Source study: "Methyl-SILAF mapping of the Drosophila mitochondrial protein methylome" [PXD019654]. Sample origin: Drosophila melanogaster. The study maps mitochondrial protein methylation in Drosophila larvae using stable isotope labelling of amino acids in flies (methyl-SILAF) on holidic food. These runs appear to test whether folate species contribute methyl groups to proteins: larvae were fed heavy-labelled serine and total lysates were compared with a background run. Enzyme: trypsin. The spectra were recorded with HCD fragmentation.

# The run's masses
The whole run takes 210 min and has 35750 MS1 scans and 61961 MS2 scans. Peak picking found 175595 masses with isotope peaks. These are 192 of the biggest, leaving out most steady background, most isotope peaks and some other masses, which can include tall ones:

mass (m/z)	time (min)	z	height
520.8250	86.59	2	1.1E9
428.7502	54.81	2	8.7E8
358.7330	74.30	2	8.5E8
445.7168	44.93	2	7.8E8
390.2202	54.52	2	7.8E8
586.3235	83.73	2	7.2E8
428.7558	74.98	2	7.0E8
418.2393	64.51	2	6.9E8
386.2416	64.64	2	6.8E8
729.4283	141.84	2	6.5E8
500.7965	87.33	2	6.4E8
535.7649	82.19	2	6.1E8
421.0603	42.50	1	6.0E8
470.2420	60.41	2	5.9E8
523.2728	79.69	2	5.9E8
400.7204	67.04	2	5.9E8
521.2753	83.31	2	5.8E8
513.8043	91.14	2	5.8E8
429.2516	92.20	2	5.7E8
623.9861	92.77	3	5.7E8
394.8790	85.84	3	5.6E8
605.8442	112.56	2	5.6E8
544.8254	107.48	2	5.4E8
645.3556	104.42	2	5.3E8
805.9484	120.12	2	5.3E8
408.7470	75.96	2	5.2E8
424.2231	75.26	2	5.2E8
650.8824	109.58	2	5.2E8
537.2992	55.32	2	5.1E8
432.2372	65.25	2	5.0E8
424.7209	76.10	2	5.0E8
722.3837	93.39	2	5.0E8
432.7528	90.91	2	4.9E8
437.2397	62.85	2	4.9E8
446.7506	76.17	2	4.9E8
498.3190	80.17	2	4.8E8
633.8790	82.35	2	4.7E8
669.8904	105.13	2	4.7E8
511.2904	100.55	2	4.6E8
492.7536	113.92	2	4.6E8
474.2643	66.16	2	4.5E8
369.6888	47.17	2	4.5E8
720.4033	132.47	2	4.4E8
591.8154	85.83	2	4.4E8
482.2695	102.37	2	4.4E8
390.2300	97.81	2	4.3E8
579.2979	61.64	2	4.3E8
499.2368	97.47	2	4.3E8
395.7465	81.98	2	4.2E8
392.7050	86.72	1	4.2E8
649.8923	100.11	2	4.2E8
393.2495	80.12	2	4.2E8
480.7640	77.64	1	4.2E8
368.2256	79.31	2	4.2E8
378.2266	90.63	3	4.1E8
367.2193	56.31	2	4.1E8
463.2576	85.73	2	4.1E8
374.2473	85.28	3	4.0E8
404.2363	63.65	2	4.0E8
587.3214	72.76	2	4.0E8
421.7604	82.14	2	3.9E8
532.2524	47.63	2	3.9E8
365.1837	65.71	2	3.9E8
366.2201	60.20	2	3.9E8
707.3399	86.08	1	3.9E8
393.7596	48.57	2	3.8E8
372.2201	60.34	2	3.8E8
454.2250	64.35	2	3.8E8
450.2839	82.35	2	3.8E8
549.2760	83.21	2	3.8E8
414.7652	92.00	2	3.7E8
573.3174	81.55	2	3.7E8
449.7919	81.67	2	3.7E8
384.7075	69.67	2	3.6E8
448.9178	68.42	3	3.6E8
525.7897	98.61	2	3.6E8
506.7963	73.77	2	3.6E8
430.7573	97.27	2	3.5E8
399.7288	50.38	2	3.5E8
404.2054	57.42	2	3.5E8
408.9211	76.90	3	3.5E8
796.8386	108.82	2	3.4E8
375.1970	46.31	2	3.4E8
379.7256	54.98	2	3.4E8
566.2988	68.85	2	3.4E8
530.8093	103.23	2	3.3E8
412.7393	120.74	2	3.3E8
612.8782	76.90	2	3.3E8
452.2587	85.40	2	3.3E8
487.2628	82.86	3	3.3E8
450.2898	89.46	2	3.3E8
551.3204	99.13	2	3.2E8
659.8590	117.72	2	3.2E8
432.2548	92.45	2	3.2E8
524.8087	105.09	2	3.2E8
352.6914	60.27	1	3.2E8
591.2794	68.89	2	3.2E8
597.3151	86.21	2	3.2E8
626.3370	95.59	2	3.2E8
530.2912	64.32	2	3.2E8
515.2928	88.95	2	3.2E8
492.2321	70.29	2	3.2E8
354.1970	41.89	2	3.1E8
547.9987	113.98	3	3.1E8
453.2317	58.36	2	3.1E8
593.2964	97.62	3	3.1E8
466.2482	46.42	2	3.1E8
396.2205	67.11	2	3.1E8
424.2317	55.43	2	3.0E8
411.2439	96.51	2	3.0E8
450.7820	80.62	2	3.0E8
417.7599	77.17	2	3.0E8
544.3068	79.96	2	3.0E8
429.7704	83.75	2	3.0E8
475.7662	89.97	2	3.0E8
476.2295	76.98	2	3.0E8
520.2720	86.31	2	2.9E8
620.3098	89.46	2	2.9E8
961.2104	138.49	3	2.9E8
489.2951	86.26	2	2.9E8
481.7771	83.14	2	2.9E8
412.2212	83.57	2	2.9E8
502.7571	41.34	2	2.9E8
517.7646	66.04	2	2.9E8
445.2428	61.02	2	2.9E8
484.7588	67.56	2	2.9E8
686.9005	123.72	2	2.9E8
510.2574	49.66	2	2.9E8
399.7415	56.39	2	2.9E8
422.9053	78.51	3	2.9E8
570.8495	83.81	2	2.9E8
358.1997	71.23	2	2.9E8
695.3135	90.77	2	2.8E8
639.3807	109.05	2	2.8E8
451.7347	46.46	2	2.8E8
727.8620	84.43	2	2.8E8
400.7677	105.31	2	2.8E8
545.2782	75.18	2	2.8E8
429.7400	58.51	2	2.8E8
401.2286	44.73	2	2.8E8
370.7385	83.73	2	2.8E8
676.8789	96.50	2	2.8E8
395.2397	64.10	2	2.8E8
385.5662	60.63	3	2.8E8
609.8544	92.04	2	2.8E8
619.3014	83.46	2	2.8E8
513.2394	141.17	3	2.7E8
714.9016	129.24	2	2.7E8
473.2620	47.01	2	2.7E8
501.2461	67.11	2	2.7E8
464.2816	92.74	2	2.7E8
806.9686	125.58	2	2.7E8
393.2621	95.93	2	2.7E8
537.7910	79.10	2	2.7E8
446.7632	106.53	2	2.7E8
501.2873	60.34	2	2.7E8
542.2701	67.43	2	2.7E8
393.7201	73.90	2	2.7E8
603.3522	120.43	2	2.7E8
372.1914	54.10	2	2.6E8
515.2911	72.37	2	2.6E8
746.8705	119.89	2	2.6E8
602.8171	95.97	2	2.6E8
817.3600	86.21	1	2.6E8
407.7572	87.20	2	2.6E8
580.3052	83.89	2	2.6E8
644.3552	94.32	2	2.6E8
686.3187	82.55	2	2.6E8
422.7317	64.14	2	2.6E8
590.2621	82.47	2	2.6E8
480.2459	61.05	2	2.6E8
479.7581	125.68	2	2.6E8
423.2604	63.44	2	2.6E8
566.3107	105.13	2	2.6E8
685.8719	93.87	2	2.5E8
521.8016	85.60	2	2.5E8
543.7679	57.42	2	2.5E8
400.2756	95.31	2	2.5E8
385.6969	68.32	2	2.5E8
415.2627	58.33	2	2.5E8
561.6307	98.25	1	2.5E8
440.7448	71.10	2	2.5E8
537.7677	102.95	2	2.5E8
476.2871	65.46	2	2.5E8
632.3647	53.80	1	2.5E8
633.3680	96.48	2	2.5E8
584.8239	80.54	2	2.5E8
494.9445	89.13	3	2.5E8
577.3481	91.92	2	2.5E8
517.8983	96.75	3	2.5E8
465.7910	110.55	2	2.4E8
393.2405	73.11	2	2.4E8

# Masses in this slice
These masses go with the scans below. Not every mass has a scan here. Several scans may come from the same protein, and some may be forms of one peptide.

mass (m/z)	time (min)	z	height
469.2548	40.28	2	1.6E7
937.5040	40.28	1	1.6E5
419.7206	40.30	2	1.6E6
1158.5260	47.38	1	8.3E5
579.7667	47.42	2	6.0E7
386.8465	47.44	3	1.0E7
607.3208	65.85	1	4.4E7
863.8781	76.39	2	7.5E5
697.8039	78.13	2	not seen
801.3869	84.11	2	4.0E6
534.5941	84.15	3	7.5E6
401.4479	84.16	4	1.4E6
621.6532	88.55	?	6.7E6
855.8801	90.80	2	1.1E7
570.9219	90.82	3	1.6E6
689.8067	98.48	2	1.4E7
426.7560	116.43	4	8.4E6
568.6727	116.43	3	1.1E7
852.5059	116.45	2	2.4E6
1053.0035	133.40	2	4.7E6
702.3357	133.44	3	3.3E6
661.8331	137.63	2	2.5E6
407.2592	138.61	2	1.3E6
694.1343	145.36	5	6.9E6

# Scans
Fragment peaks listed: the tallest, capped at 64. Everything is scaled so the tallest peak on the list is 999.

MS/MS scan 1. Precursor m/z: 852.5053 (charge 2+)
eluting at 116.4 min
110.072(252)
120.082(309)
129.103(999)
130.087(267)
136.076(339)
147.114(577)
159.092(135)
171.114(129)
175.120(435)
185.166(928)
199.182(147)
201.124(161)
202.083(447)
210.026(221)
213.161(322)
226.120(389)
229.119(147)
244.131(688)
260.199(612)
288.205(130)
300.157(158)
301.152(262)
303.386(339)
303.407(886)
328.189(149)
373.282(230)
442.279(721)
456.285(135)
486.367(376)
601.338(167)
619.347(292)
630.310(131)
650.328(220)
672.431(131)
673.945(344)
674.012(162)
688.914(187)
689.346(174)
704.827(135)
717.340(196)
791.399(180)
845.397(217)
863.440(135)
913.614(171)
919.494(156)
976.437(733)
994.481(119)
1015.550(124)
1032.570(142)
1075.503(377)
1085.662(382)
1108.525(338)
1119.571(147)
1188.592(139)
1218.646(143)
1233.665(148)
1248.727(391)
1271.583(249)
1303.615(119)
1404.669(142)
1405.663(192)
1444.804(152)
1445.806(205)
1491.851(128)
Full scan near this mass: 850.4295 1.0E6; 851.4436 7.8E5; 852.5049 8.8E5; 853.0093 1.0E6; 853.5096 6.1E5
Peptide: VIDKYGDKIADLLLK - 99%
Source protein: BcDNA.GH08312 (Sap-r, Q9Y125)
Peaks accounted for:
110.072(252) ?
120.082(309) ?
129.103(999) y1-H2O
130.087(267) y1-NH3
136.076(339) immonium Y
147.114(577) y1
159.092(135) ?
171.114(129) ?
175.120(435) ?
185.166(928) a2
199.182(147) ?
201.124(161) ?
202.083(447) ?
210.026(221) ?
213.161(322) b2
226.120(389) ?
229.119(147) ?
244.131(688) ?
260.199(612) y2
288.205(130) ?
300.157(158) IAD internal
301.152(262) ?
303.386(339) ?
303.407(886) ?
328.189(149) b3
373.282(230) y3
442.279(721) ?
456.285(135) b4
486.367(376) y4
601.338(167) b5-H2O
619.347(292) b5
630.310(131) ?
650.328(220) ?
672.431(131) y6
673.945(344) ?
674.012(162) ?
688.914(187) y12++
689.346(174) ?
704.827(135) ?
717.340(196) ?
791.399(180) b7
845.397(217) ?
863.440(135) ?
913.614(171) y8
919.494(156) b8
976.437(733) ?
994.481(119) ?
1015.550(124) b9-NH3
1032.570(142) b9
1075.503(377) ?
1085.662(382) y10
1108.525(338) ?
1119.571(147) ?
1188.592(139) ?
1218.646(143) b11
1233.665(148) ?
1248.727(391) y11
1271.583(249) ?
1303.615(119) ?
1404.669(142) ?
1405.663(192) ?
1444.804(152) b13
1445.806(205) b13 M+1
1491.851(128) y13
Likely co-fragmented peptide: SNVTDLVMQC(cam)DPLGR [z=2] - 175.120 [y1] | 202.083 [b2] | 301.152 [b3] | 442.279 [y4] | 630.310 [b6] | 717.340 [y6] | 845.397 [y7] | 976.437 [y8] | 1075.503 [y9] | 1188.592 [y10] | 1303.615 [y11] | 1404.669 [y12]

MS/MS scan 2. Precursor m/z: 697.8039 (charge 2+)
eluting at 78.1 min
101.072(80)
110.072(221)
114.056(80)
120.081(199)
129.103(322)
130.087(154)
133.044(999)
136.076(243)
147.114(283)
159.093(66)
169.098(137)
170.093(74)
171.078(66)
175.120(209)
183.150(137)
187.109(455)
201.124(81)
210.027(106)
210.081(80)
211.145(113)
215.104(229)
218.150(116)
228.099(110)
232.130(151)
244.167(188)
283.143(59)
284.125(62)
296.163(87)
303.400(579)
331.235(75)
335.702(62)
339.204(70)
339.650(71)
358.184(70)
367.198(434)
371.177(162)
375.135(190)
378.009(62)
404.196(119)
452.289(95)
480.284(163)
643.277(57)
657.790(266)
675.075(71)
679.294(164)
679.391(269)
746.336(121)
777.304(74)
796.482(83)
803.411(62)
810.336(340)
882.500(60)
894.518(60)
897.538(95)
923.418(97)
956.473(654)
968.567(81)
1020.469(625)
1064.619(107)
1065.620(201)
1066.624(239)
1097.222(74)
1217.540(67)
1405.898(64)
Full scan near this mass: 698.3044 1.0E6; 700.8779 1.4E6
Peptide: DVC(cam)PLMQM(ox)C(cam)PK - 98%
Source protein: BcDNA.GH08312 (Sap-r, Q9Y125)
Peaks accounted for:
101.072(80) immonium Q
110.072(221) ?
114.056(80) ?
120.081(199) ?
129.103(322) y1-H2O
130.087(154) y1-NH3
133.044(999) immonium C(cam)
136.076(243) ?
147.114(283) y1
159.093(66) ?
169.098(137) ?
170.093(74) ?
171.078(66) ?
175.120(209) ?
183.150(137) ?
187.109(455) a2
201.124(81) ?
210.027(106) ?
210.081(80) ?
211.145(113) ?
215.104(229) b2
218.150(116) ?
228.099(110) ?
232.130(151) ?
244.167(188) y2
283.143(59) ?
284.125(62) ?
296.163(87) ?
303.400(579) ?
331.235(75) ?
335.702(62) ?
339.204(70) ?
339.650(71) ?
358.184(70) ?
367.198(434) ?
371.177(162) C(cam)PL internal
375.135(190) b3
378.009(62) ?
404.196(119) y3
452.289(95) ?
480.284(163) ?
643.277(57) ?
657.790(266) ?
675.075(71) ?
679.294(164) y5
679.391(269) ?
746.336(121) y6-CH4SO
777.304(74) ?
796.482(83) ?
803.411(62) ?
810.336(340) y6
882.500(60) ?
894.518(60) ?
897.538(95) ?
923.418(97) y7
956.473(654) y8-CH4SO
968.567(81) ?
1020.469(625) y8
1064.619(107) ?
1065.620(201) ?
1066.624(239) ?
1097.222(74) ?
1217.540(67) ?
1405.898(64) ?

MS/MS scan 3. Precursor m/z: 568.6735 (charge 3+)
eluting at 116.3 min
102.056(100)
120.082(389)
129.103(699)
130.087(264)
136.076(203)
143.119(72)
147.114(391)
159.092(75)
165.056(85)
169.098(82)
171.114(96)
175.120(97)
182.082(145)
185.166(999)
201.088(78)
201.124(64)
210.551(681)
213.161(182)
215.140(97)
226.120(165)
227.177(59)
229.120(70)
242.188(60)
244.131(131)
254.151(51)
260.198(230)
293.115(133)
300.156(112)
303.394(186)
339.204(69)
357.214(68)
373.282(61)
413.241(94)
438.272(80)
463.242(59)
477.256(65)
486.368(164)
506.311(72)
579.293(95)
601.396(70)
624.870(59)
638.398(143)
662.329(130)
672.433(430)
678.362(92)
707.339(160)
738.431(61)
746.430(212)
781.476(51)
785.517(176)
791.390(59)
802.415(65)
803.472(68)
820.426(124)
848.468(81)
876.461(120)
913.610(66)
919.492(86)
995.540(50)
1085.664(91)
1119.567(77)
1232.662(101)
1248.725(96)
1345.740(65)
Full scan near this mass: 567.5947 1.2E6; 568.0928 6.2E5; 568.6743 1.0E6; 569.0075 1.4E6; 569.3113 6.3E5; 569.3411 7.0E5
Same neutral mass as scan 1, in a different charge state and at about the same time. Shared peaks include that scan's y1, y2, y3, y4, y6, y8, y10 and y11.
Peptide: VIDKYGDKIADLLLK - 99%
Source protein: BcDNA.GH08312 (Sap-r, Q9Y125)
Peaks accounted for:
102.056(100) ?
120.082(389) ?
129.103(699) y1-H2O
130.087(264) y1-NH3
136.076(203) immonium Y
143.119(72) ?
147.114(391) y1
159.092(75) ?
165.056(85) ?
169.098(82) ?
171.114(96) ?
175.120(97) ?
182.082(145) ?
185.166(999) a2
201.088(78) ?
201.124(64) ID-CO internal
210.551(681) ?
213.161(182) b2
215.140(97) ?
226.120(165) ?
227.177(59) LL internal
229.120(70) ID internal
242.188(60) y2-H2O
244.131(131) DK internal
254.151(51) ?
260.198(230) y2
293.115(133) ?
300.156(112) IAD internal
303.394(186) ?
339.204(69) ?
357.214(68) IDK internal
373.282(61) y3
413.241(94) IADL internal
438.272(80) b4-H2O
463.242(59) ?
477.256(65) ?
486.368(164) y4
506.311(72) y9-NH3++
579.293(95) ?
601.396(70) y5
624.870(59) y11++
638.398(143) ?
662.329(130) ?
672.433(430) y6
678.362(92) ?
707.339(160) ?
738.431(61) ?
746.430(212) y13++
781.476(51) ?
785.517(176) y7
791.390(59) b7
802.415(65) ?
803.472(68) ?
820.426(124) ?
848.468(81) ?
876.461(120) ?
913.610(66) y8
919.492(86) b8
995.540(50) ?
1085.664(91) y10
1119.567(77) ?
1232.662(101) ?
1248.725(96) y11
1345.740(65) ?

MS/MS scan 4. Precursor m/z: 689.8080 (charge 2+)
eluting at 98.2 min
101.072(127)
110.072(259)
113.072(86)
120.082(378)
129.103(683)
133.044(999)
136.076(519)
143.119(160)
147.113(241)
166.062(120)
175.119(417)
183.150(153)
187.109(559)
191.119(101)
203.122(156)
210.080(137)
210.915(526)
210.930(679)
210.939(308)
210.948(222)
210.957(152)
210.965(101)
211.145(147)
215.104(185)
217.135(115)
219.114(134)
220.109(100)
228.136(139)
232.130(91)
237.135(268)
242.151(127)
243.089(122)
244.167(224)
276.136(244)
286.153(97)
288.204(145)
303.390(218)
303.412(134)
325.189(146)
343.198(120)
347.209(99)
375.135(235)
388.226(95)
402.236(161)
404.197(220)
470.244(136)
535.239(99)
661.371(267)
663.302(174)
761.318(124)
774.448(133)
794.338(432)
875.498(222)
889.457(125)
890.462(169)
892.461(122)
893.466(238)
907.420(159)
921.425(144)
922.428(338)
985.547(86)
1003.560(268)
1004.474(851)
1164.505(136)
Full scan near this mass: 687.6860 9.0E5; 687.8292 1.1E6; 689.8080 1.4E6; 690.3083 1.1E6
Against scan 2, the neutral mass is about 15.99 Da lighter. Shared peaks include that scan's b2, b3, y1, y2 and y3. Shifted by that mass: that scan's y5 to 663.302, y6 to 794.338, y7 to 907.420, y8 to 1004.474.
Peptide: DVC(cam)PLMQMC(cam)PK - 99%
Source protein: BcDNA.GH08312 (Sap-r, Q9Y125)
Peaks accounted for:
101.072(127) immonium Q
110.072(259) ?
113.072(86) ?
120.082(378) ?
129.103(683) y1-H2O
133.044(999) immonium C(cam)
136.076(519) ?
143.119(160) ?
147.113(241) y1
166.062(120) ?
175.119(417) ?
183.150(153) ?
187.109(559) a2
191.119(101) ?
203.122(156) ?
210.080(137) ?
210.915(526) ?
210.930(679) ?
210.939(308) ?
210.948(222) ?
210.957(152) ?
210.965(101) ?
211.145(147) ?
215.104(185) b2
217.135(115) ?
219.114(134) ?
220.109(100) ?
228.136(139) ?
232.130(91) ?
237.135(268) ?
242.151(127) ?
243.089(122) ?
244.167(224) y2
276.136(244) ?
286.153(97) ?
288.204(145) ?
303.390(218) ?
303.412(134) ?
325.189(146) ?
343.198(120) ?
347.209(99) ?
375.135(235) b3
388.226(95) ?
402.236(161) ?
404.197(220) y3
470.244(136) VC(cam)PL internal
535.239(99) y4
661.371(267) ?
663.302(174) y5
761.318(124) PLMQMC(cam) internal
774.448(133) ?
794.338(432) y6
875.498(222) ?
889.457(125) ?
890.462(169) ?
892.461(122) ?
893.466(238) ?
907.420(159) y7
921.425(144) ?
922.428(338) ?
985.547(86) ?
1003.560(268) ?
1004.474(851) y8
1164.505(136) y9

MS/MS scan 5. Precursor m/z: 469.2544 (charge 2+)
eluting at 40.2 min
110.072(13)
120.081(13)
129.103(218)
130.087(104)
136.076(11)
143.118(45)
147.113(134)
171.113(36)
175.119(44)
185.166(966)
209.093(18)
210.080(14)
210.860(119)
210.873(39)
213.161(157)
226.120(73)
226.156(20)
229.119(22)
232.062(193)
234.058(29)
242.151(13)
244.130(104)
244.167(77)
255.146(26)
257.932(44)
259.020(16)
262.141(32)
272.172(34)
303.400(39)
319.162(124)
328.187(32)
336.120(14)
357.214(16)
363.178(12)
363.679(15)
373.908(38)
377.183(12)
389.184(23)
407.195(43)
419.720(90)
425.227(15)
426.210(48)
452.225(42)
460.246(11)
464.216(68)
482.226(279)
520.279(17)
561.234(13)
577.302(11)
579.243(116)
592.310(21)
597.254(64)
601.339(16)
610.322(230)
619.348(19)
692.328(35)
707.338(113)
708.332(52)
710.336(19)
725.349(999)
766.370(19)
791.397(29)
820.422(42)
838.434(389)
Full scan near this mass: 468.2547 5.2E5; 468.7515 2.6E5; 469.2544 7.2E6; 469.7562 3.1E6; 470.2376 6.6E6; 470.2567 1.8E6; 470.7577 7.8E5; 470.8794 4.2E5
Relative to scan 1, the neutral mass is about 766.50 Da lighter. Shared peaks include scan 1's b2, b3, b5, b7 and y1. Moved by the same mass: scan 1's y10 to 319.162 (y3 here), y11 to 482.226 (y4 here), y13 to 725.349 (y6 here).
Peptide: VIDKYGDK - 99%
Source protein: BcDNA.GH08312 (Sap-r, Q9Y125)
Peaks accounted for:
110.072(13) ?
120.081(13) ?
129.103(218) y1-H2O
130.087(104) y1-NH3
136.076(11) immonium Y
143.118(45) ?
147.113(134) y1
171.113(36) ?
175.119(44) ?
185.166(966) a2
209.093(18) ?
210.080(14) ?
210.860(119) ?
210.873(39) ?
213.161(157) b2
226.120(73) ?
226.156(20) ?
229.119(22) ID internal
232.062(193) ?
234.058(29) ?
242.151(13) ?
244.130(104) y2-H2O
244.167(77) ?
255.146(26) ?
257.932(44) ?
259.020(16) ?
262.141(32) y2
272.172(34) ?
303.400(39) ?
319.162(124) y3
328.187(32) b3
336.120(14) YGD internal
357.214(16) IDK internal
363.178(12) y6++
363.679(15) ?
373.908(38) ?
377.183(12) ?
389.184(23) ?
407.195(43) DKY internal
419.720(90) y7++
425.227(15) ?
426.210(48) ?
452.225(42) ?
460.246(11) p-H2O++
464.216(68) y4-H2O
482.226(279) y4
520.279(17) IDKY internal
561.234(13) ?
577.302(11) ?
579.243(116) ?
592.310(21) y5-H2O
597.254(64) ?
601.339(16) b5-H2O
610.322(230) y5
619.348(19) b5
692.328(35) ?
707.338(113) y6-H2O
708.332(52) ?
710.336(19) ?
725.349(999) y6
766.370(19) ?
791.397(29) b7
820.422(42) y7-H2O
838.434(389) y7

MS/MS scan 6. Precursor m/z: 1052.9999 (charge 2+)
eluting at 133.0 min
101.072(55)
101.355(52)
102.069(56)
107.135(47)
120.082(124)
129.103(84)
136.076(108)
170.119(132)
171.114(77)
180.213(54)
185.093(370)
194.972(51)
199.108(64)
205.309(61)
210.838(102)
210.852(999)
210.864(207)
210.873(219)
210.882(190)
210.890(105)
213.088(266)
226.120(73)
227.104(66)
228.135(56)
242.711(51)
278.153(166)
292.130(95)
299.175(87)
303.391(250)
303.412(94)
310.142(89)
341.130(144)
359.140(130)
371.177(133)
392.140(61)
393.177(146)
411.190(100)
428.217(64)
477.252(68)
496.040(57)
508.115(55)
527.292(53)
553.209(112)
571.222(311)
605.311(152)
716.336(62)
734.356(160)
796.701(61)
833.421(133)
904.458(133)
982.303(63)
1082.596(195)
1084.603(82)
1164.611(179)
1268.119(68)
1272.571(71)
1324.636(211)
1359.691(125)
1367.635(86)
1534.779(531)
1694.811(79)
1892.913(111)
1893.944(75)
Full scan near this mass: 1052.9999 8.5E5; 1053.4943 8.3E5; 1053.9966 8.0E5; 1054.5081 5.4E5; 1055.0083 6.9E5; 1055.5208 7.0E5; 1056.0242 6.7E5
Peptide: DPPTC(cam)PLC(cam)LFAVEQAQMK - 99%
Source protein: BcDNA.GH08312 (Sap-r, Q9Y125)
Peaks accounted for:
101.072(55) immonium Q
101.355(52) ?
102.069(56) ?
107.135(47) ?
120.082(124) immonium F
129.103(84) y1-H2O
136.076(108) ?
170.119(132) ?
171.114(77) AV internal
180.213(54) ?
185.093(370) a2
194.972(51) ?
199.108(64) PT internal
205.309(61) ?
210.838(102) ?
210.852(999) ?
210.864(207) ?
210.873(219) ?
210.882(190) ?
210.890(105) ?
213.088(266) b2
226.120(73) ?
227.104(66) ?
228.135(56) ?
242.711(51) ?
278.153(166) y2
292.130(95) b3-H2O
299.175(87) ?
303.391(250) ?
303.412(94) ?
310.142(89) b3
341.130(144) PTC(cam)-H2O internal
359.140(130) PTC(cam) internal
371.177(133) C(cam)PL internal
392.140(61) ?
393.177(146) b4-H2O
411.190(100) b4
428.217(64) AVEQ internal
477.252(68) y4
496.040(57) ?
508.115(55) ?
527.292(53) ?
553.209(112) b5-H2O
571.222(311) b5
605.311(152) y5
716.336(62) y6-H2O
734.356(160) y6
796.701(61) ?
833.421(133) y7
904.458(133) y8
982.303(63) ?
1082.596(195) ?
1084.603(82) ?
1164.611(179) y10
1268.119(68) ?
1272.571(71) b11
1324.636(211) y11
1359.691(125) ?
1367.635(86) ?
1534.779(531) y13
1694.811(79) y14
1892.913(111) y16
1893.944(75) ?

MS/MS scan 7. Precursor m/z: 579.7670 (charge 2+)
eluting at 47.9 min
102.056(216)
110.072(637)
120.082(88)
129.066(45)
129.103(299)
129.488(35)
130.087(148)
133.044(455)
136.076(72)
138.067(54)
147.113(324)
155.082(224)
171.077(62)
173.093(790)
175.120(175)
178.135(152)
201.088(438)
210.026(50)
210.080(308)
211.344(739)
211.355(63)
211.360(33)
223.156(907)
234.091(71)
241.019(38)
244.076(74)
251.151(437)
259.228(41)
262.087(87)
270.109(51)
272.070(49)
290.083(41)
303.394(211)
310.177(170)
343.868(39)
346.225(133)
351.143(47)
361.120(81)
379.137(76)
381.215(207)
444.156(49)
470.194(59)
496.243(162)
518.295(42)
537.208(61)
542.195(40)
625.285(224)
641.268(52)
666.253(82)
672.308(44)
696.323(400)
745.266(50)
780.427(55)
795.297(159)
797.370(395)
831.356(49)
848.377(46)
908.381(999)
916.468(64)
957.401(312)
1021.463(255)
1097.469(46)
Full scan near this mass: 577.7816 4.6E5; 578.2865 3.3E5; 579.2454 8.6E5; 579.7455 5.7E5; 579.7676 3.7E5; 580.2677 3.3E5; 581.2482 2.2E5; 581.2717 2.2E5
Peptide: HILEESC(cam)DR - 99%
Source protein: BcDNA.GH08312 (Sap-r, Q9Y125)
Peaks accounted for:
102.056(216) immonium E
110.072(637) immonium H
120.082(88) ?
129.066(45) ?
129.103(299) ?
129.488(35) ?
130.087(148) ?
133.044(455) immonium C(cam)
136.076(72) ?
138.067(54) ?
147.113(324) ?
155.082(224) ?
171.077(62) ?
173.093(790) ?
175.120(175) y1
178.135(152) ?
201.088(438) ?
210.026(50) ?
210.080(308) ?
211.344(739) ?
211.355(63) ?
211.360(33) ?
223.156(907) a2
234.091(71) ?
241.019(38) ?
244.076(74) ?
251.151(437) b2
259.228(41) ?
262.087(87) ?
270.109(51) ?
272.070(49) ?
290.083(41) ?
303.394(211) ?
310.177(170) ?
343.868(39) ?
346.225(133) b3-H2O
351.143(47) ?
361.120(81) ?
379.137(76) ?
381.215(207) ?
444.156(49) ?
470.194(59) ?
496.243(162) ?
518.295(42) ?
537.208(61) y4
542.195(40) ?
625.285(224) ?
641.268(52) ?
666.253(82) y5
672.308(44) ?
696.323(400) ?
745.266(50) ?
780.427(55) ?
795.297(159) y6
797.370(395) ?
831.356(49) ?
848.377(46) ?
908.381(999) y7
916.468(64) ?
957.401(312) ?
1021.463(255) y8
1097.469(46) ?
Likely co-fragmented peptide: AEC(cam)TAEDAYK [z=2] - 147.113 [y1] | 201.088 [b2] | 310.177 [y2] | 361.120 [b3] | 381.215 [y3] | 496.243 [y4] | 625.285 [y5] | 696.323 [y6] | 797.370 [y7] | 957.401 [y8]

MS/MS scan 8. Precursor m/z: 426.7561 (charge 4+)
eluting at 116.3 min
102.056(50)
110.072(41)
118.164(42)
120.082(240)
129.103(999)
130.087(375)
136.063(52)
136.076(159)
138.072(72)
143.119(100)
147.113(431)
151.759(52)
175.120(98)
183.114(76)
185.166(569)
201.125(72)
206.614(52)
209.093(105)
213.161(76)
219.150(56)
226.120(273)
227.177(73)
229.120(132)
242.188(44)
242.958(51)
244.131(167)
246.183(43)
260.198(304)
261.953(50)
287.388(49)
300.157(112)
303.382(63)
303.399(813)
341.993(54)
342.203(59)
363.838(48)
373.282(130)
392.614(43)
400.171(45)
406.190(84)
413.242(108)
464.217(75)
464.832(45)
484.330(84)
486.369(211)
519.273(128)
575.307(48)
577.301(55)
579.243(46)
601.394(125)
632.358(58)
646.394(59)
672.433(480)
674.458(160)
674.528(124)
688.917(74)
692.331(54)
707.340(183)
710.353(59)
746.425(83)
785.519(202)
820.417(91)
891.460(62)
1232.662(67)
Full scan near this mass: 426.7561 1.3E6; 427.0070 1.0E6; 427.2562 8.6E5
The same neutral mass as scan 1, at another charge and at about the same time. The peaks in common include that scan's b2, y1, y2, y3, y4, y6 and y12++.
Peptide: VIDKYGDKIADLLLK - 99%
Source protein: BcDNA.GH08312 (Sap-r, Q9Y125)
Peaks accounted for:
102.056(50) ?
110.072(41) ?
118.164(42) ?
120.082(240) ?
129.103(999) y1-H2O
130.087(375) y1-NH3
136.063(52) ?
136.076(159) immonium Y
138.072(72) ?
143.119(100) ?
147.113(431) y1
151.759(52) ?
175.120(98) ?
183.114(76) ?
185.166(569) a2
201.125(72) ?
206.614(52) ?
209.093(105) ?
213.161(76) b2
219.150(56) ?
226.120(273) ?
227.177(73) ?
229.120(132) ?
242.188(44) y2-H2O
242.958(51) ?
244.131(167) ?
246.183(43) ?
260.198(304) y2
261.953(50) ?
287.388(49) ?
300.157(112) IAD internal
303.382(63) ?
303.399(813) ?
341.993(54) ?
342.203(59) DLL internal
363.838(48) ?
373.282(130) y3
392.614(43) ?
400.171(45) ?
406.190(84) ?
413.242(108) IADL internal
464.217(75) DKYG internal
464.832(45) ?
484.330(84) ?
486.369(211) y4
519.273(128) ?
575.307(48) ?
577.301(55) ?
579.243(46) ?
601.394(125) y5
632.358(58) ?
646.394(59) ?
672.433(480) y6
674.458(160) ?
674.528(124) ?
688.917(74) y12++
692.331(54) ?
707.340(183) ?
710.353(59) ?
746.425(83) y13++
785.519(202) y7
820.417(91) ?
891.460(62) ?
1232.662(67) ?

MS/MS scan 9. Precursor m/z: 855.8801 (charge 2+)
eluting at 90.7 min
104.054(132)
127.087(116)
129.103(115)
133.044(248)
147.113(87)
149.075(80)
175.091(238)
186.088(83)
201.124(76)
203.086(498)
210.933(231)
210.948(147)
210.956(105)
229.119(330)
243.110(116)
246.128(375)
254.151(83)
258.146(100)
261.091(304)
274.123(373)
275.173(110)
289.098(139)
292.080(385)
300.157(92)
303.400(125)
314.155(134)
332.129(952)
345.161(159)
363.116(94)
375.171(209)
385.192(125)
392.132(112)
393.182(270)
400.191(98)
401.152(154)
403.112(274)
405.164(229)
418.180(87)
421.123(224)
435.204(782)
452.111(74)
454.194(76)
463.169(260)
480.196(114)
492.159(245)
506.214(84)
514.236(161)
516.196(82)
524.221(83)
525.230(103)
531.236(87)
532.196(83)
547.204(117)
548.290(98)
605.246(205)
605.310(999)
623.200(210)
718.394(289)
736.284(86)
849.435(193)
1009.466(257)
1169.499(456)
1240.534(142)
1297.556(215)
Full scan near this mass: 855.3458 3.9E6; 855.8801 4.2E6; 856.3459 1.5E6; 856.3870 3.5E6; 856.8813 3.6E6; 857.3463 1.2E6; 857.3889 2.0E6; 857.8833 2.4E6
Peptide: LDANGAC(cam)C(cam)MIGIC(cam)QK - 99%
Source protein: BcDNA.GH08312 (Sap-r, Q9Y125)
Peaks accounted for:
104.054(132) immonium M
127.087(116) ?
129.103(115) y1-H2O
133.044(248) immonium C(cam)
147.113(87) y1
149.075(80) ?
175.091(238) ?
186.088(83) ?
201.124(76) a2
203.086(498) ?
210.933(231) ?
210.948(147) ?
210.956(105) ?
229.119(330) b2
243.110(116) ANG internal
246.128(375) ?
254.151(83) ?
258.146(100) y2-NH3
261.091(304) ?
274.123(373) ?
275.173(110) y2
289.098(139) GAC(cam) internal
292.080(385) ?
300.157(92) b3
303.400(125) ?
314.155(134) ?
332.129(952) ?
345.161(159) ?
363.116(94) ?
375.171(209) ?
385.192(125) ?
392.132(112) ?
393.182(270) ?
400.191(98) ?
401.152(154) ?
403.112(274) ?
405.164(229) C(cam)MI internal
418.180(87) y3-NH3
421.123(224) ?
435.204(782) y3
452.111(74) C(cam)C(cam)M internal
454.194(76) b5-NH3
463.169(260) ?
480.196(114) ?
492.159(245) ?
506.214(84) ?
514.236(161) ?
516.196(82) ?
524.221(83) ?
525.230(103) b6-NH3
531.236(87) ?
532.196(83) ?
547.204(117) ?
548.290(98) y4
605.246(205) ?
605.310(999) y5
623.200(210) ?
718.394(289) y6
736.284(86) ?
849.435(193) y7
1009.466(257) y8
1169.499(456) y9
1240.534(142) y10
1297.556(215) y11

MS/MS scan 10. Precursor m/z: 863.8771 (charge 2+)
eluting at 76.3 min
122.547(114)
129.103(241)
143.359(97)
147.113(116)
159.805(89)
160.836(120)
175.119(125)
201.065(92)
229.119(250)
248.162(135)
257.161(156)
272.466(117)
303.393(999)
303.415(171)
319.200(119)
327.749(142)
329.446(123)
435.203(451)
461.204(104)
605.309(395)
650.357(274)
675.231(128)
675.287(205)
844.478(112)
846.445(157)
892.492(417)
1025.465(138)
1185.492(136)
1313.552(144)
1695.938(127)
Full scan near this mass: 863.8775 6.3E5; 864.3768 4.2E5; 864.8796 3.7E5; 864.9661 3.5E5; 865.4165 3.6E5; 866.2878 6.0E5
Against scan 9, this peptide measures about 15.99 Da heavier. The peaks in common include that scan's b2, y1, y3 and y5. Shifted by that mass: scan 9's y8 to 1025.465, y9 to 1185.492, y11 to 1313.552.
Peptide: LDANGAC(cam)C(cam)M(ox)IGIC(cam)QK - 99%
Source protein: BcDNA.GH08312 (Sap-r, Q9Y125)
Peaks accounted for:
122.547(114) ?
129.103(241) y1-H2O
143.359(97) ?
147.113(116) y1
159.805(89) ?
160.836(120) ?
175.119(125) ?
201.065(92) ?
229.119(250) b2
248.162(135) ?
257.161(156) y2-H2O
272.466(117) ?
303.393(999) ?
303.415(171) ?
319.200(119) ?
327.749(142) ?
329.446(123) ?
435.203(451) y3
461.204(104) ?
605.309(395) y5
650.357(274) ?
675.231(128) ?
675.287(205) ?
844.478(112) ?
846.445(157) ?
892.492(417) ?
1025.465(138) y8
1185.492(136) y9
1313.552(144) y11
1695.938(127) ?

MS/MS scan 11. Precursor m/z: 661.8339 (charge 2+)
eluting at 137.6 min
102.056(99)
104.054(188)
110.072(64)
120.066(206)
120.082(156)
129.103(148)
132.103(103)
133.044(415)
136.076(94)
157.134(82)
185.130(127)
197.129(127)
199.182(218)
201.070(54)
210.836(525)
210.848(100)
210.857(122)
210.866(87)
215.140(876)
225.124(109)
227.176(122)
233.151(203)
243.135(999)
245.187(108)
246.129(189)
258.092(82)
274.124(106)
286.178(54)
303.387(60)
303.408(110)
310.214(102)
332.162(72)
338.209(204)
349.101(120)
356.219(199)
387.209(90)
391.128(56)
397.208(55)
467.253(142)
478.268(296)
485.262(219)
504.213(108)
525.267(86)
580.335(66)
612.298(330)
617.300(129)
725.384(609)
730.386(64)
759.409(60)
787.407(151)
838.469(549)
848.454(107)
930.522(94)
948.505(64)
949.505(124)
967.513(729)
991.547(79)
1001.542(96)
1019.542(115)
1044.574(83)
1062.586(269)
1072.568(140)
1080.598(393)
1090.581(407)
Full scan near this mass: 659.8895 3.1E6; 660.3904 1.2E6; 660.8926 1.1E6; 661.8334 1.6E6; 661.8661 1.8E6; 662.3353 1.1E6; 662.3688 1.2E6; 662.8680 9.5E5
Peptide: LIC(cam)TELGMC(cam)IL - 90%
Source protein: BcDNA.GH08312 (Sap-r, Q9Y125)
Peaks accounted for:
102.056(99) immonium E
104.054(188) immonium M
110.072(64) ?
120.066(206) ?
120.082(156) ?
129.103(148) ?
132.103(103) y1
133.044(415) immonium C(cam)
136.076(94) ?
157.134(82) ?
185.130(127) ?
197.129(127) ?
199.182(218) a2
201.070(54) ?
210.836(525) ?
210.848(100) ?
210.857(122) ?
210.866(87) ?
215.140(876) ?
225.124(109) ?
227.176(122) b2
233.151(203) ?
243.135(999) ?
245.187(108) y2
246.129(189) ?
258.092(82) ?
274.124(106) ?
286.178(54) ?
303.387(60) ?
303.408(110) ?
310.214(102) ?
332.162(72) ?
338.209(204) ?
349.101(120) ?
356.219(199) ?
387.209(90) b3
391.128(56) ?
397.208(55) ?
467.253(142) ?
478.268(296) ?
485.262(219) ?
504.213(108) ?
525.267(86) ?
580.335(66) ?
612.298(330) ?
617.300(129) b5
725.384(609) ?
730.386(64) b6
759.409(60) a7
787.407(151) b7
838.469(549) ?
848.454(107) ?
930.522(94) ?
948.505(64) ?
949.505(124) ?
967.513(729) ?
991.547(79) ?
1001.542(96) ?
1019.542(115) ?
1044.574(83) ?
1062.586(269) ?
1072.568(140) ?
1080.598(393) ?
1090.581(407) ?

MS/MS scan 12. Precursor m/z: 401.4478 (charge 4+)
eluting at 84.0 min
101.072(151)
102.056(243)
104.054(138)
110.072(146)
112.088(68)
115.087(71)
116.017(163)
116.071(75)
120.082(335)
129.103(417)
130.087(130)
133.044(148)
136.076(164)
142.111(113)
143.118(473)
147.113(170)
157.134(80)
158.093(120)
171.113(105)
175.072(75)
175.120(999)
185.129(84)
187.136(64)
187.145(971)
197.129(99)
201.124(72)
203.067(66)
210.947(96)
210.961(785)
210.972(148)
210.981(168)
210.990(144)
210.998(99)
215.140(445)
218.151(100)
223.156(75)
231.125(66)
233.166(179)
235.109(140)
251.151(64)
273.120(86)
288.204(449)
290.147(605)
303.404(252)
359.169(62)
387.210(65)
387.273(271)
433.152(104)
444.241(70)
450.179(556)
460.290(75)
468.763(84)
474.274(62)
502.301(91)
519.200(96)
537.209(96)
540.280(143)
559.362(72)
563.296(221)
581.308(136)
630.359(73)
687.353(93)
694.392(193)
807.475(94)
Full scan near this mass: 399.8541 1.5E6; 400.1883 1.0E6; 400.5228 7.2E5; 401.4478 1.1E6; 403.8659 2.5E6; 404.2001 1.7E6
Peptide: DSIKHILEESC(cam)DR at M+1 - 99%
Source protein: BcDNA.GH08312 (Sap-r, Q9Y125)
Peaks accounted for:
101.072(151) ?
102.056(243) immonium E
104.054(138) ?
110.072(146) immonium H
112.088(68) immonium R-NH3
115.087(71) ?
116.017(163) ?
116.071(75) ?
120.082(335) ?
129.103(417) ?
130.087(130) ?
133.044(148) immonium C(cam)
136.076(164) ?
142.111(113) ?
143.118(473) ?
147.113(170) ?
157.134(80) ?
158.093(120) y1-NH3
171.113(105) ?
175.072(75) a2
175.120(999) y1
185.129(84) ?
187.136(64) ?
187.145(971) ?
197.129(99) ?
201.124(72) ?
203.067(66) b2
210.947(96) ?
210.961(785) ?
210.972(148) ?
210.981(168) ?
210.990(144) ?
210.998(99) ?
215.140(445) ?
218.151(100) ?
223.156(75) ?
231.125(66) ?
233.166(179) ?
235.109(140) ?
251.151(64) ?
273.120(86) y2-NH3
288.204(449) ?
290.147(605) y2
303.404(252) ?
359.169(62) ?
387.210(65) ?
387.273(271) ?
433.152(104) y3-NH3
444.241(70) ?
450.179(556) y3
460.290(75) ?
468.763(84) b8++
474.274(62) ?
502.301(91) ?
519.200(96) y4-H2O
537.209(96) y4
540.280(143) ?
559.362(72) ?
563.296(221) b5-H2O
581.308(136) b5
630.359(73) ?
687.353(93) ?
694.392(193) b6
807.475(94) b7

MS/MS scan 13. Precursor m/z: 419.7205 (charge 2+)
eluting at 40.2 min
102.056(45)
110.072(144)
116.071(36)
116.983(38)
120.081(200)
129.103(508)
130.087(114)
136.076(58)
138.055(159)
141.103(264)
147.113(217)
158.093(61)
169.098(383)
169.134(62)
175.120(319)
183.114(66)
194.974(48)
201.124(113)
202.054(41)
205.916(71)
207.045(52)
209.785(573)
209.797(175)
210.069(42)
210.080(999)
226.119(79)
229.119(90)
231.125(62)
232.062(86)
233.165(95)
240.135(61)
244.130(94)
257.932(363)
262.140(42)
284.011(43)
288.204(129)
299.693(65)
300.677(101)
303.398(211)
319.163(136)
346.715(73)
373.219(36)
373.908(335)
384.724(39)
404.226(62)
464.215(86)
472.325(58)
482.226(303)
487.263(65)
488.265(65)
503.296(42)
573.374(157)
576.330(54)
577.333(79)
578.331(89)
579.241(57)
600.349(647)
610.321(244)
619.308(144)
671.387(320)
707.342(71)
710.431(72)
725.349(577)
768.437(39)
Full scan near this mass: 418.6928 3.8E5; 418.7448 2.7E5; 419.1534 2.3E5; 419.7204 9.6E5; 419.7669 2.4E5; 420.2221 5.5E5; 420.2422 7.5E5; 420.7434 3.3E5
Against scan 5, this peptide measures about 99.07 Da lighter. The two peak together, so the shorter may have broken off the longer in the ion source. Recurring here: scan 5's y1, y2, y3, y4, y5 and y6. Shifted by that mass: that scan's b3 to 229.119 (b2 here).
Peptide: IDKYGDK - 99%
Source protein: BcDNA.GH08312 (Sap-r, Q9Y125)
Peaks accounted for:
102.056(45) ?
110.072(144) ?
116.071(36) ?
116.983(38) ?
120.081(200) ?
129.103(508) y1-H2O
130.087(114) y1-NH3
136.076(58) immonium Y
138.055(159) ?
141.103(264) ?
147.113(217) y1
158.093(61) ?
169.098(383) ?
169.134(62) ?
175.120(319) ?
183.114(66) ?
194.974(48) ?
201.124(113) a2
202.054(41) ?
205.916(71) ?
207.045(52) ?
209.785(573) ?
209.797(175) ?
210.069(42) ?
210.080(999) ?
226.119(79) ?
229.119(90) b2
231.125(62) ?
232.062(86) ?
233.165(95) ?
240.135(61) ?
244.130(94) y2-H2O
257.932(363) ?
262.140(42) y2
284.011(43) ?
288.204(129) ?
299.693(65) ?
300.677(101) ?
303.398(211) ?
319.163(136) y3
346.715(73) ?
373.219(36) ?
373.908(335) ?
384.724(39) ?
404.226(62) ?
464.215(86) y4-H2O
472.325(58) ?
482.226(303) y4
487.263(65) ?
488.265(65) ?
503.296(42) ?
573.374(157) ?
576.330(54) ?
577.333(79) ?
578.331(89) ?
579.241(57) ?
600.349(647) ?
610.321(244) y5
619.308(144) ?
671.387(320) ?
707.342(71) y6-H2O
710.431(72) ?
725.349(577) y6
768.437(39) ?

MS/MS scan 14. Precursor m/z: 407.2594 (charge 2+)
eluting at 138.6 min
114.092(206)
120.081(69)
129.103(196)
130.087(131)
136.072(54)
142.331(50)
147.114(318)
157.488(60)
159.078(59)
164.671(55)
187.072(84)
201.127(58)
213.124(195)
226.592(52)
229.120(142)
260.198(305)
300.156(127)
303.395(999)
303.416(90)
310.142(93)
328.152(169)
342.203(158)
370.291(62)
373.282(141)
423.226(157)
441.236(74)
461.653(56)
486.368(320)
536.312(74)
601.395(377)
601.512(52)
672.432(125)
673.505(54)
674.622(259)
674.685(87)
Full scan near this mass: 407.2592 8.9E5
Relative to scan 8, this peptide measures about 890.49 Da lighter. Recurring here: that scan's y1, y2, y3, y4, y5 and y6.
Peptide: (fo)-IADLLLK - 70%; (fo)-IADILLK - 10%
Mass alone cannot separate the I and L versions.
Source protein: BcDNA.GH08312 (Sap-r, Q9Y125) (or a close relative), if the peptide is right
Peaks accounted for, taking the likeliest candidate:
114.092(206) a1
120.081(69) ?
129.103(196) y1-H2O
130.087(131) y1-NH3
136.072(54) ?
142.331(50) ?
147.114(318) y1
157.488(60) ?
159.078(59) AD-CO internal
164.671(55) ?
187.072(84) AD internal
201.127(58) ?
213.124(195) b2
226.592(52) ?
229.120(142) DL internal
260.198(305) y2
300.156(127) a3
303.395(999) ?
303.416(90) ?
310.142(93) b3-H2O
328.152(169) b3
342.203(158) DLL internal
370.291(62) ?
373.282(141) y3
423.226(157) b4-H2O
441.236(74) b4
461.653(56) ?
486.368(320) y4
536.312(74) b5-H2O
601.395(377) y5
601.512(52) ?
672.432(125) y6
673.505(54) ?
674.622(259) ?
674.685(87) ?

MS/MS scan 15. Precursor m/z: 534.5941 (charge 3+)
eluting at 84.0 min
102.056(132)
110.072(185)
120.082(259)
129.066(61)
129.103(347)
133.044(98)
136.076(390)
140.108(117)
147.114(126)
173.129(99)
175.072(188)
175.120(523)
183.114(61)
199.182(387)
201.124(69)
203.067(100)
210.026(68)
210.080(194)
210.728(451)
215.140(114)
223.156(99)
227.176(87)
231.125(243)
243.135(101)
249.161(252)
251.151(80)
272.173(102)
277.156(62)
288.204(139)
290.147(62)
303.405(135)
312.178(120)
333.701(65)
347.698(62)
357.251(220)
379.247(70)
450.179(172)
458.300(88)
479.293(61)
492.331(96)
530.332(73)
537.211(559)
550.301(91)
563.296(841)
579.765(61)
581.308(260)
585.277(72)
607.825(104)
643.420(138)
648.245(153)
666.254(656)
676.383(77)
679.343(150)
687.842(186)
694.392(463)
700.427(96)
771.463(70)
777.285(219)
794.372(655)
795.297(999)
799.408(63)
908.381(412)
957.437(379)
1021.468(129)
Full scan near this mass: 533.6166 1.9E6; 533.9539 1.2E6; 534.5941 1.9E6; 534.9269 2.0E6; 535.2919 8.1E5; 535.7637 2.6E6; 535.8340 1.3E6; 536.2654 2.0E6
Against scan 7, the neutral mass is about 443.24 Da heavier. Recurring here: scan 7's y1, y4, y5, y6, y7 and y8. Moved by the same mass: scan 7's b2 to 694.392 (b6 here).
Peptide: DSIKHILEESC(cam)DR - 99%
Source protein: BcDNA.GH08312 (Sap-r, Q9Y125)
Peaks accounted for:
102.056(132) immonium E
110.072(185) immonium H
120.082(259) ?
129.066(61) ?
129.103(347) ?
133.044(98) immonium C(cam)
136.076(390) ?
140.108(117) ?
147.114(126) ?
173.129(99) SI-CO internal
175.072(188) a2
175.120(523) y1
183.114(61) SI-H2O internal
199.182(387) IL-CO internal
201.124(69) SI internal
203.067(100) b2
210.026(68) ?
210.080(194) ?
210.728(451) ?
215.140(114) LE-CO internal
223.156(99) HI-CO internal
227.176(87) IL internal
231.125(243) ?
243.135(101) LE internal
249.161(252) ?
251.151(80) HI internal
272.173(102) ?
277.156(62) ?
288.204(139) ?
290.147(62) y2
303.405(135) ?
312.178(120) ?
333.701(65) ?
347.698(62) b6++
357.251(220) ?
379.247(70) IKH internal
450.179(172) y3
458.300(88) ?
479.293(61) ?
492.331(96) IKHI internal
530.332(73) ?
537.211(559) y4
550.301(91) ?
563.296(841) b5-H2O
579.765(61) y9++
581.308(260) b5
585.277(72) ?
607.825(104) ?
643.420(138) ?
648.245(153) y5-H2O
666.254(656) y5
676.383(77) b6-H2O
679.343(150) ?
687.842(186) ?
694.392(463) b6
700.427(96) ?
771.463(70) ?
777.285(219) y6-H2O
794.372(655) ?
795.297(999) y6
799.408(63) ?
908.381(412) y7
957.437(379) ?
1021.468(129) y8

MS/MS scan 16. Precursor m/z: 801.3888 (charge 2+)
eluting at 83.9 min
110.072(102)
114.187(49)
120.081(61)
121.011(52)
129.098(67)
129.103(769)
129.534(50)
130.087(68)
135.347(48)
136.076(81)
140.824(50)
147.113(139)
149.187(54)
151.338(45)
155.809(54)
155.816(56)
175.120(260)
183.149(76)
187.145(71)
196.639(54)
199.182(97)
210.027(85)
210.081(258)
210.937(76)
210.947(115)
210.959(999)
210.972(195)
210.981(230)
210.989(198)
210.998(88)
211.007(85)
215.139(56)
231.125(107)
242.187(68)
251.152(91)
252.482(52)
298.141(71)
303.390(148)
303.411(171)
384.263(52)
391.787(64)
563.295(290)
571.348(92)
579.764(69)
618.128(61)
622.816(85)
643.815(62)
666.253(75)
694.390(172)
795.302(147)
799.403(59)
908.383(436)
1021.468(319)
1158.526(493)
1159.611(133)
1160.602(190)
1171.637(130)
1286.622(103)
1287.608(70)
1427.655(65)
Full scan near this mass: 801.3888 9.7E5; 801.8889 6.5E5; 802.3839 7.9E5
Same neutral mass as scan 15, in a different charge state and at about the same time. Recurring here: scan 15's b6, y1, y5, y6, y7, y8 and y9++.
Peptide: DSIKHILEESC(cam)DR - 99%
Source protein: BcDNA.GH08312 (Sap-r, Q9Y125)
Peaks accounted for:
110.072(102) immonium H
114.187(49) ?
120.081(61) ?
121.011(52) ?
129.098(67) ?
129.103(769) ?
129.534(50) ?
130.087(68) ?
135.347(48) ?
136.076(81) ?
140.824(50) ?
147.113(139) ?
149.187(54) ?
151.338(45) ?
155.809(54) ?
155.816(56) ?
175.120(260) y1
183.149(76) ?
187.145(71) ?
196.639(54) ?
199.182(97) ?
210.027(85) ?
210.081(258) ?
210.937(76) ?
210.947(115) ?
210.959(999) ?
210.972(195) ?
210.981(230) ?
210.989(198) ?
210.998(88) ?
211.007(85) ?
215.139(56) ?
231.125(107) ?
242.187(68) ?
251.152(91) ?
252.482(52) ?
298.141(71) b3-H2O
303.390(148) ?
303.411(171) ?
384.263(52) ?
391.787(64) ?
563.295(290) b5-H2O
571.348(92) ?
579.764(69) y9++
618.128(61) ?
622.816(85) ?
643.815(62) y10++
666.253(75) y5
694.390(172) b6
795.302(147) y6
799.403(59) ?
908.383(436) y7
1021.468(319) y8
1158.526(493) y9
1159.611(133) ?
1160.602(190) ?
1171.637(130) ?
1286.622(103) y10
1287.608(70) ?
1427.655(65) b12

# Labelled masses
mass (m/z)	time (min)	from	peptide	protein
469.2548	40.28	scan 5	VIDKYGDK	Sap-r
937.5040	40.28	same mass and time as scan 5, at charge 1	VIDKYGDK	Sap-r
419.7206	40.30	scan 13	IDKYGDK	Sap-r
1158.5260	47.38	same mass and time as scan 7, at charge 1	HILEESC(cam)DR	Sap-r
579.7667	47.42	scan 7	HILEESC(cam)DR	Sap-r
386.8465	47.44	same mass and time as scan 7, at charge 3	HILEESC(cam)DR	Sap-r
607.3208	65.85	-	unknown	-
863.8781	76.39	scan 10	LDANGAC(cam)C(cam)M(ox)IGIC(cam)QK	Sap-r
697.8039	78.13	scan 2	DVC(cam)PLMQM(ox)C(cam)PK	Sap-r
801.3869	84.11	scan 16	DSIKHILEESC(cam)DR	Sap-r
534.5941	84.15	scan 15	DSIKHILEESC(cam)DR	Sap-r
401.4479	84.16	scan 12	DSIKHILEESC(cam)DR at M+1	Sap-r
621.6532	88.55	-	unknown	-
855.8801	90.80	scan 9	LDANGAC(cam)C(cam)MIGIC(cam)QK	Sap-r
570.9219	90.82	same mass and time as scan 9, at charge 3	LDANGAC(cam)C(cam)MIGIC(cam)QK	Sap-r
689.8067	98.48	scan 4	DVC(cam)PLMQMC(cam)PK	Sap-r
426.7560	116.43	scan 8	VIDKYGDKIADLLLK	Sap-r
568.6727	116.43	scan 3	VIDKYGDKIADLLLK	Sap-r
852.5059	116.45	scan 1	VIDKYGDKIADLLLK	Sap-r
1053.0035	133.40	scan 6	DPPTC(cam)PLC(cam)LFAVEQAQMK	Sap-r
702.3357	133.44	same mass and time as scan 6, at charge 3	DPPTC(cam)PLC(cam)LFAVEQAQMK	Sap-r
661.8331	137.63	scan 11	LIC(cam)TELGMC(cam)IL	Sap-r
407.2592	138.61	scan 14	(fo)-IADLLLK (uncertain)	Sap-r (or a close relative), if the peptide is right
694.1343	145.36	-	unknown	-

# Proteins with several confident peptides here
- Scans 1, 2, 3, 4, 5, 6, 7, 8, 9, 10, 11, 12, 13, 15 and 16: 9 peptides of BcDNA.GH08312 (Sap-r, Q9Y125). These scans cover residues 347-361, 502-512, 533-550, 687-699, 711-725 and 731-741 of its 953 residues. Scan 14 may belong here too.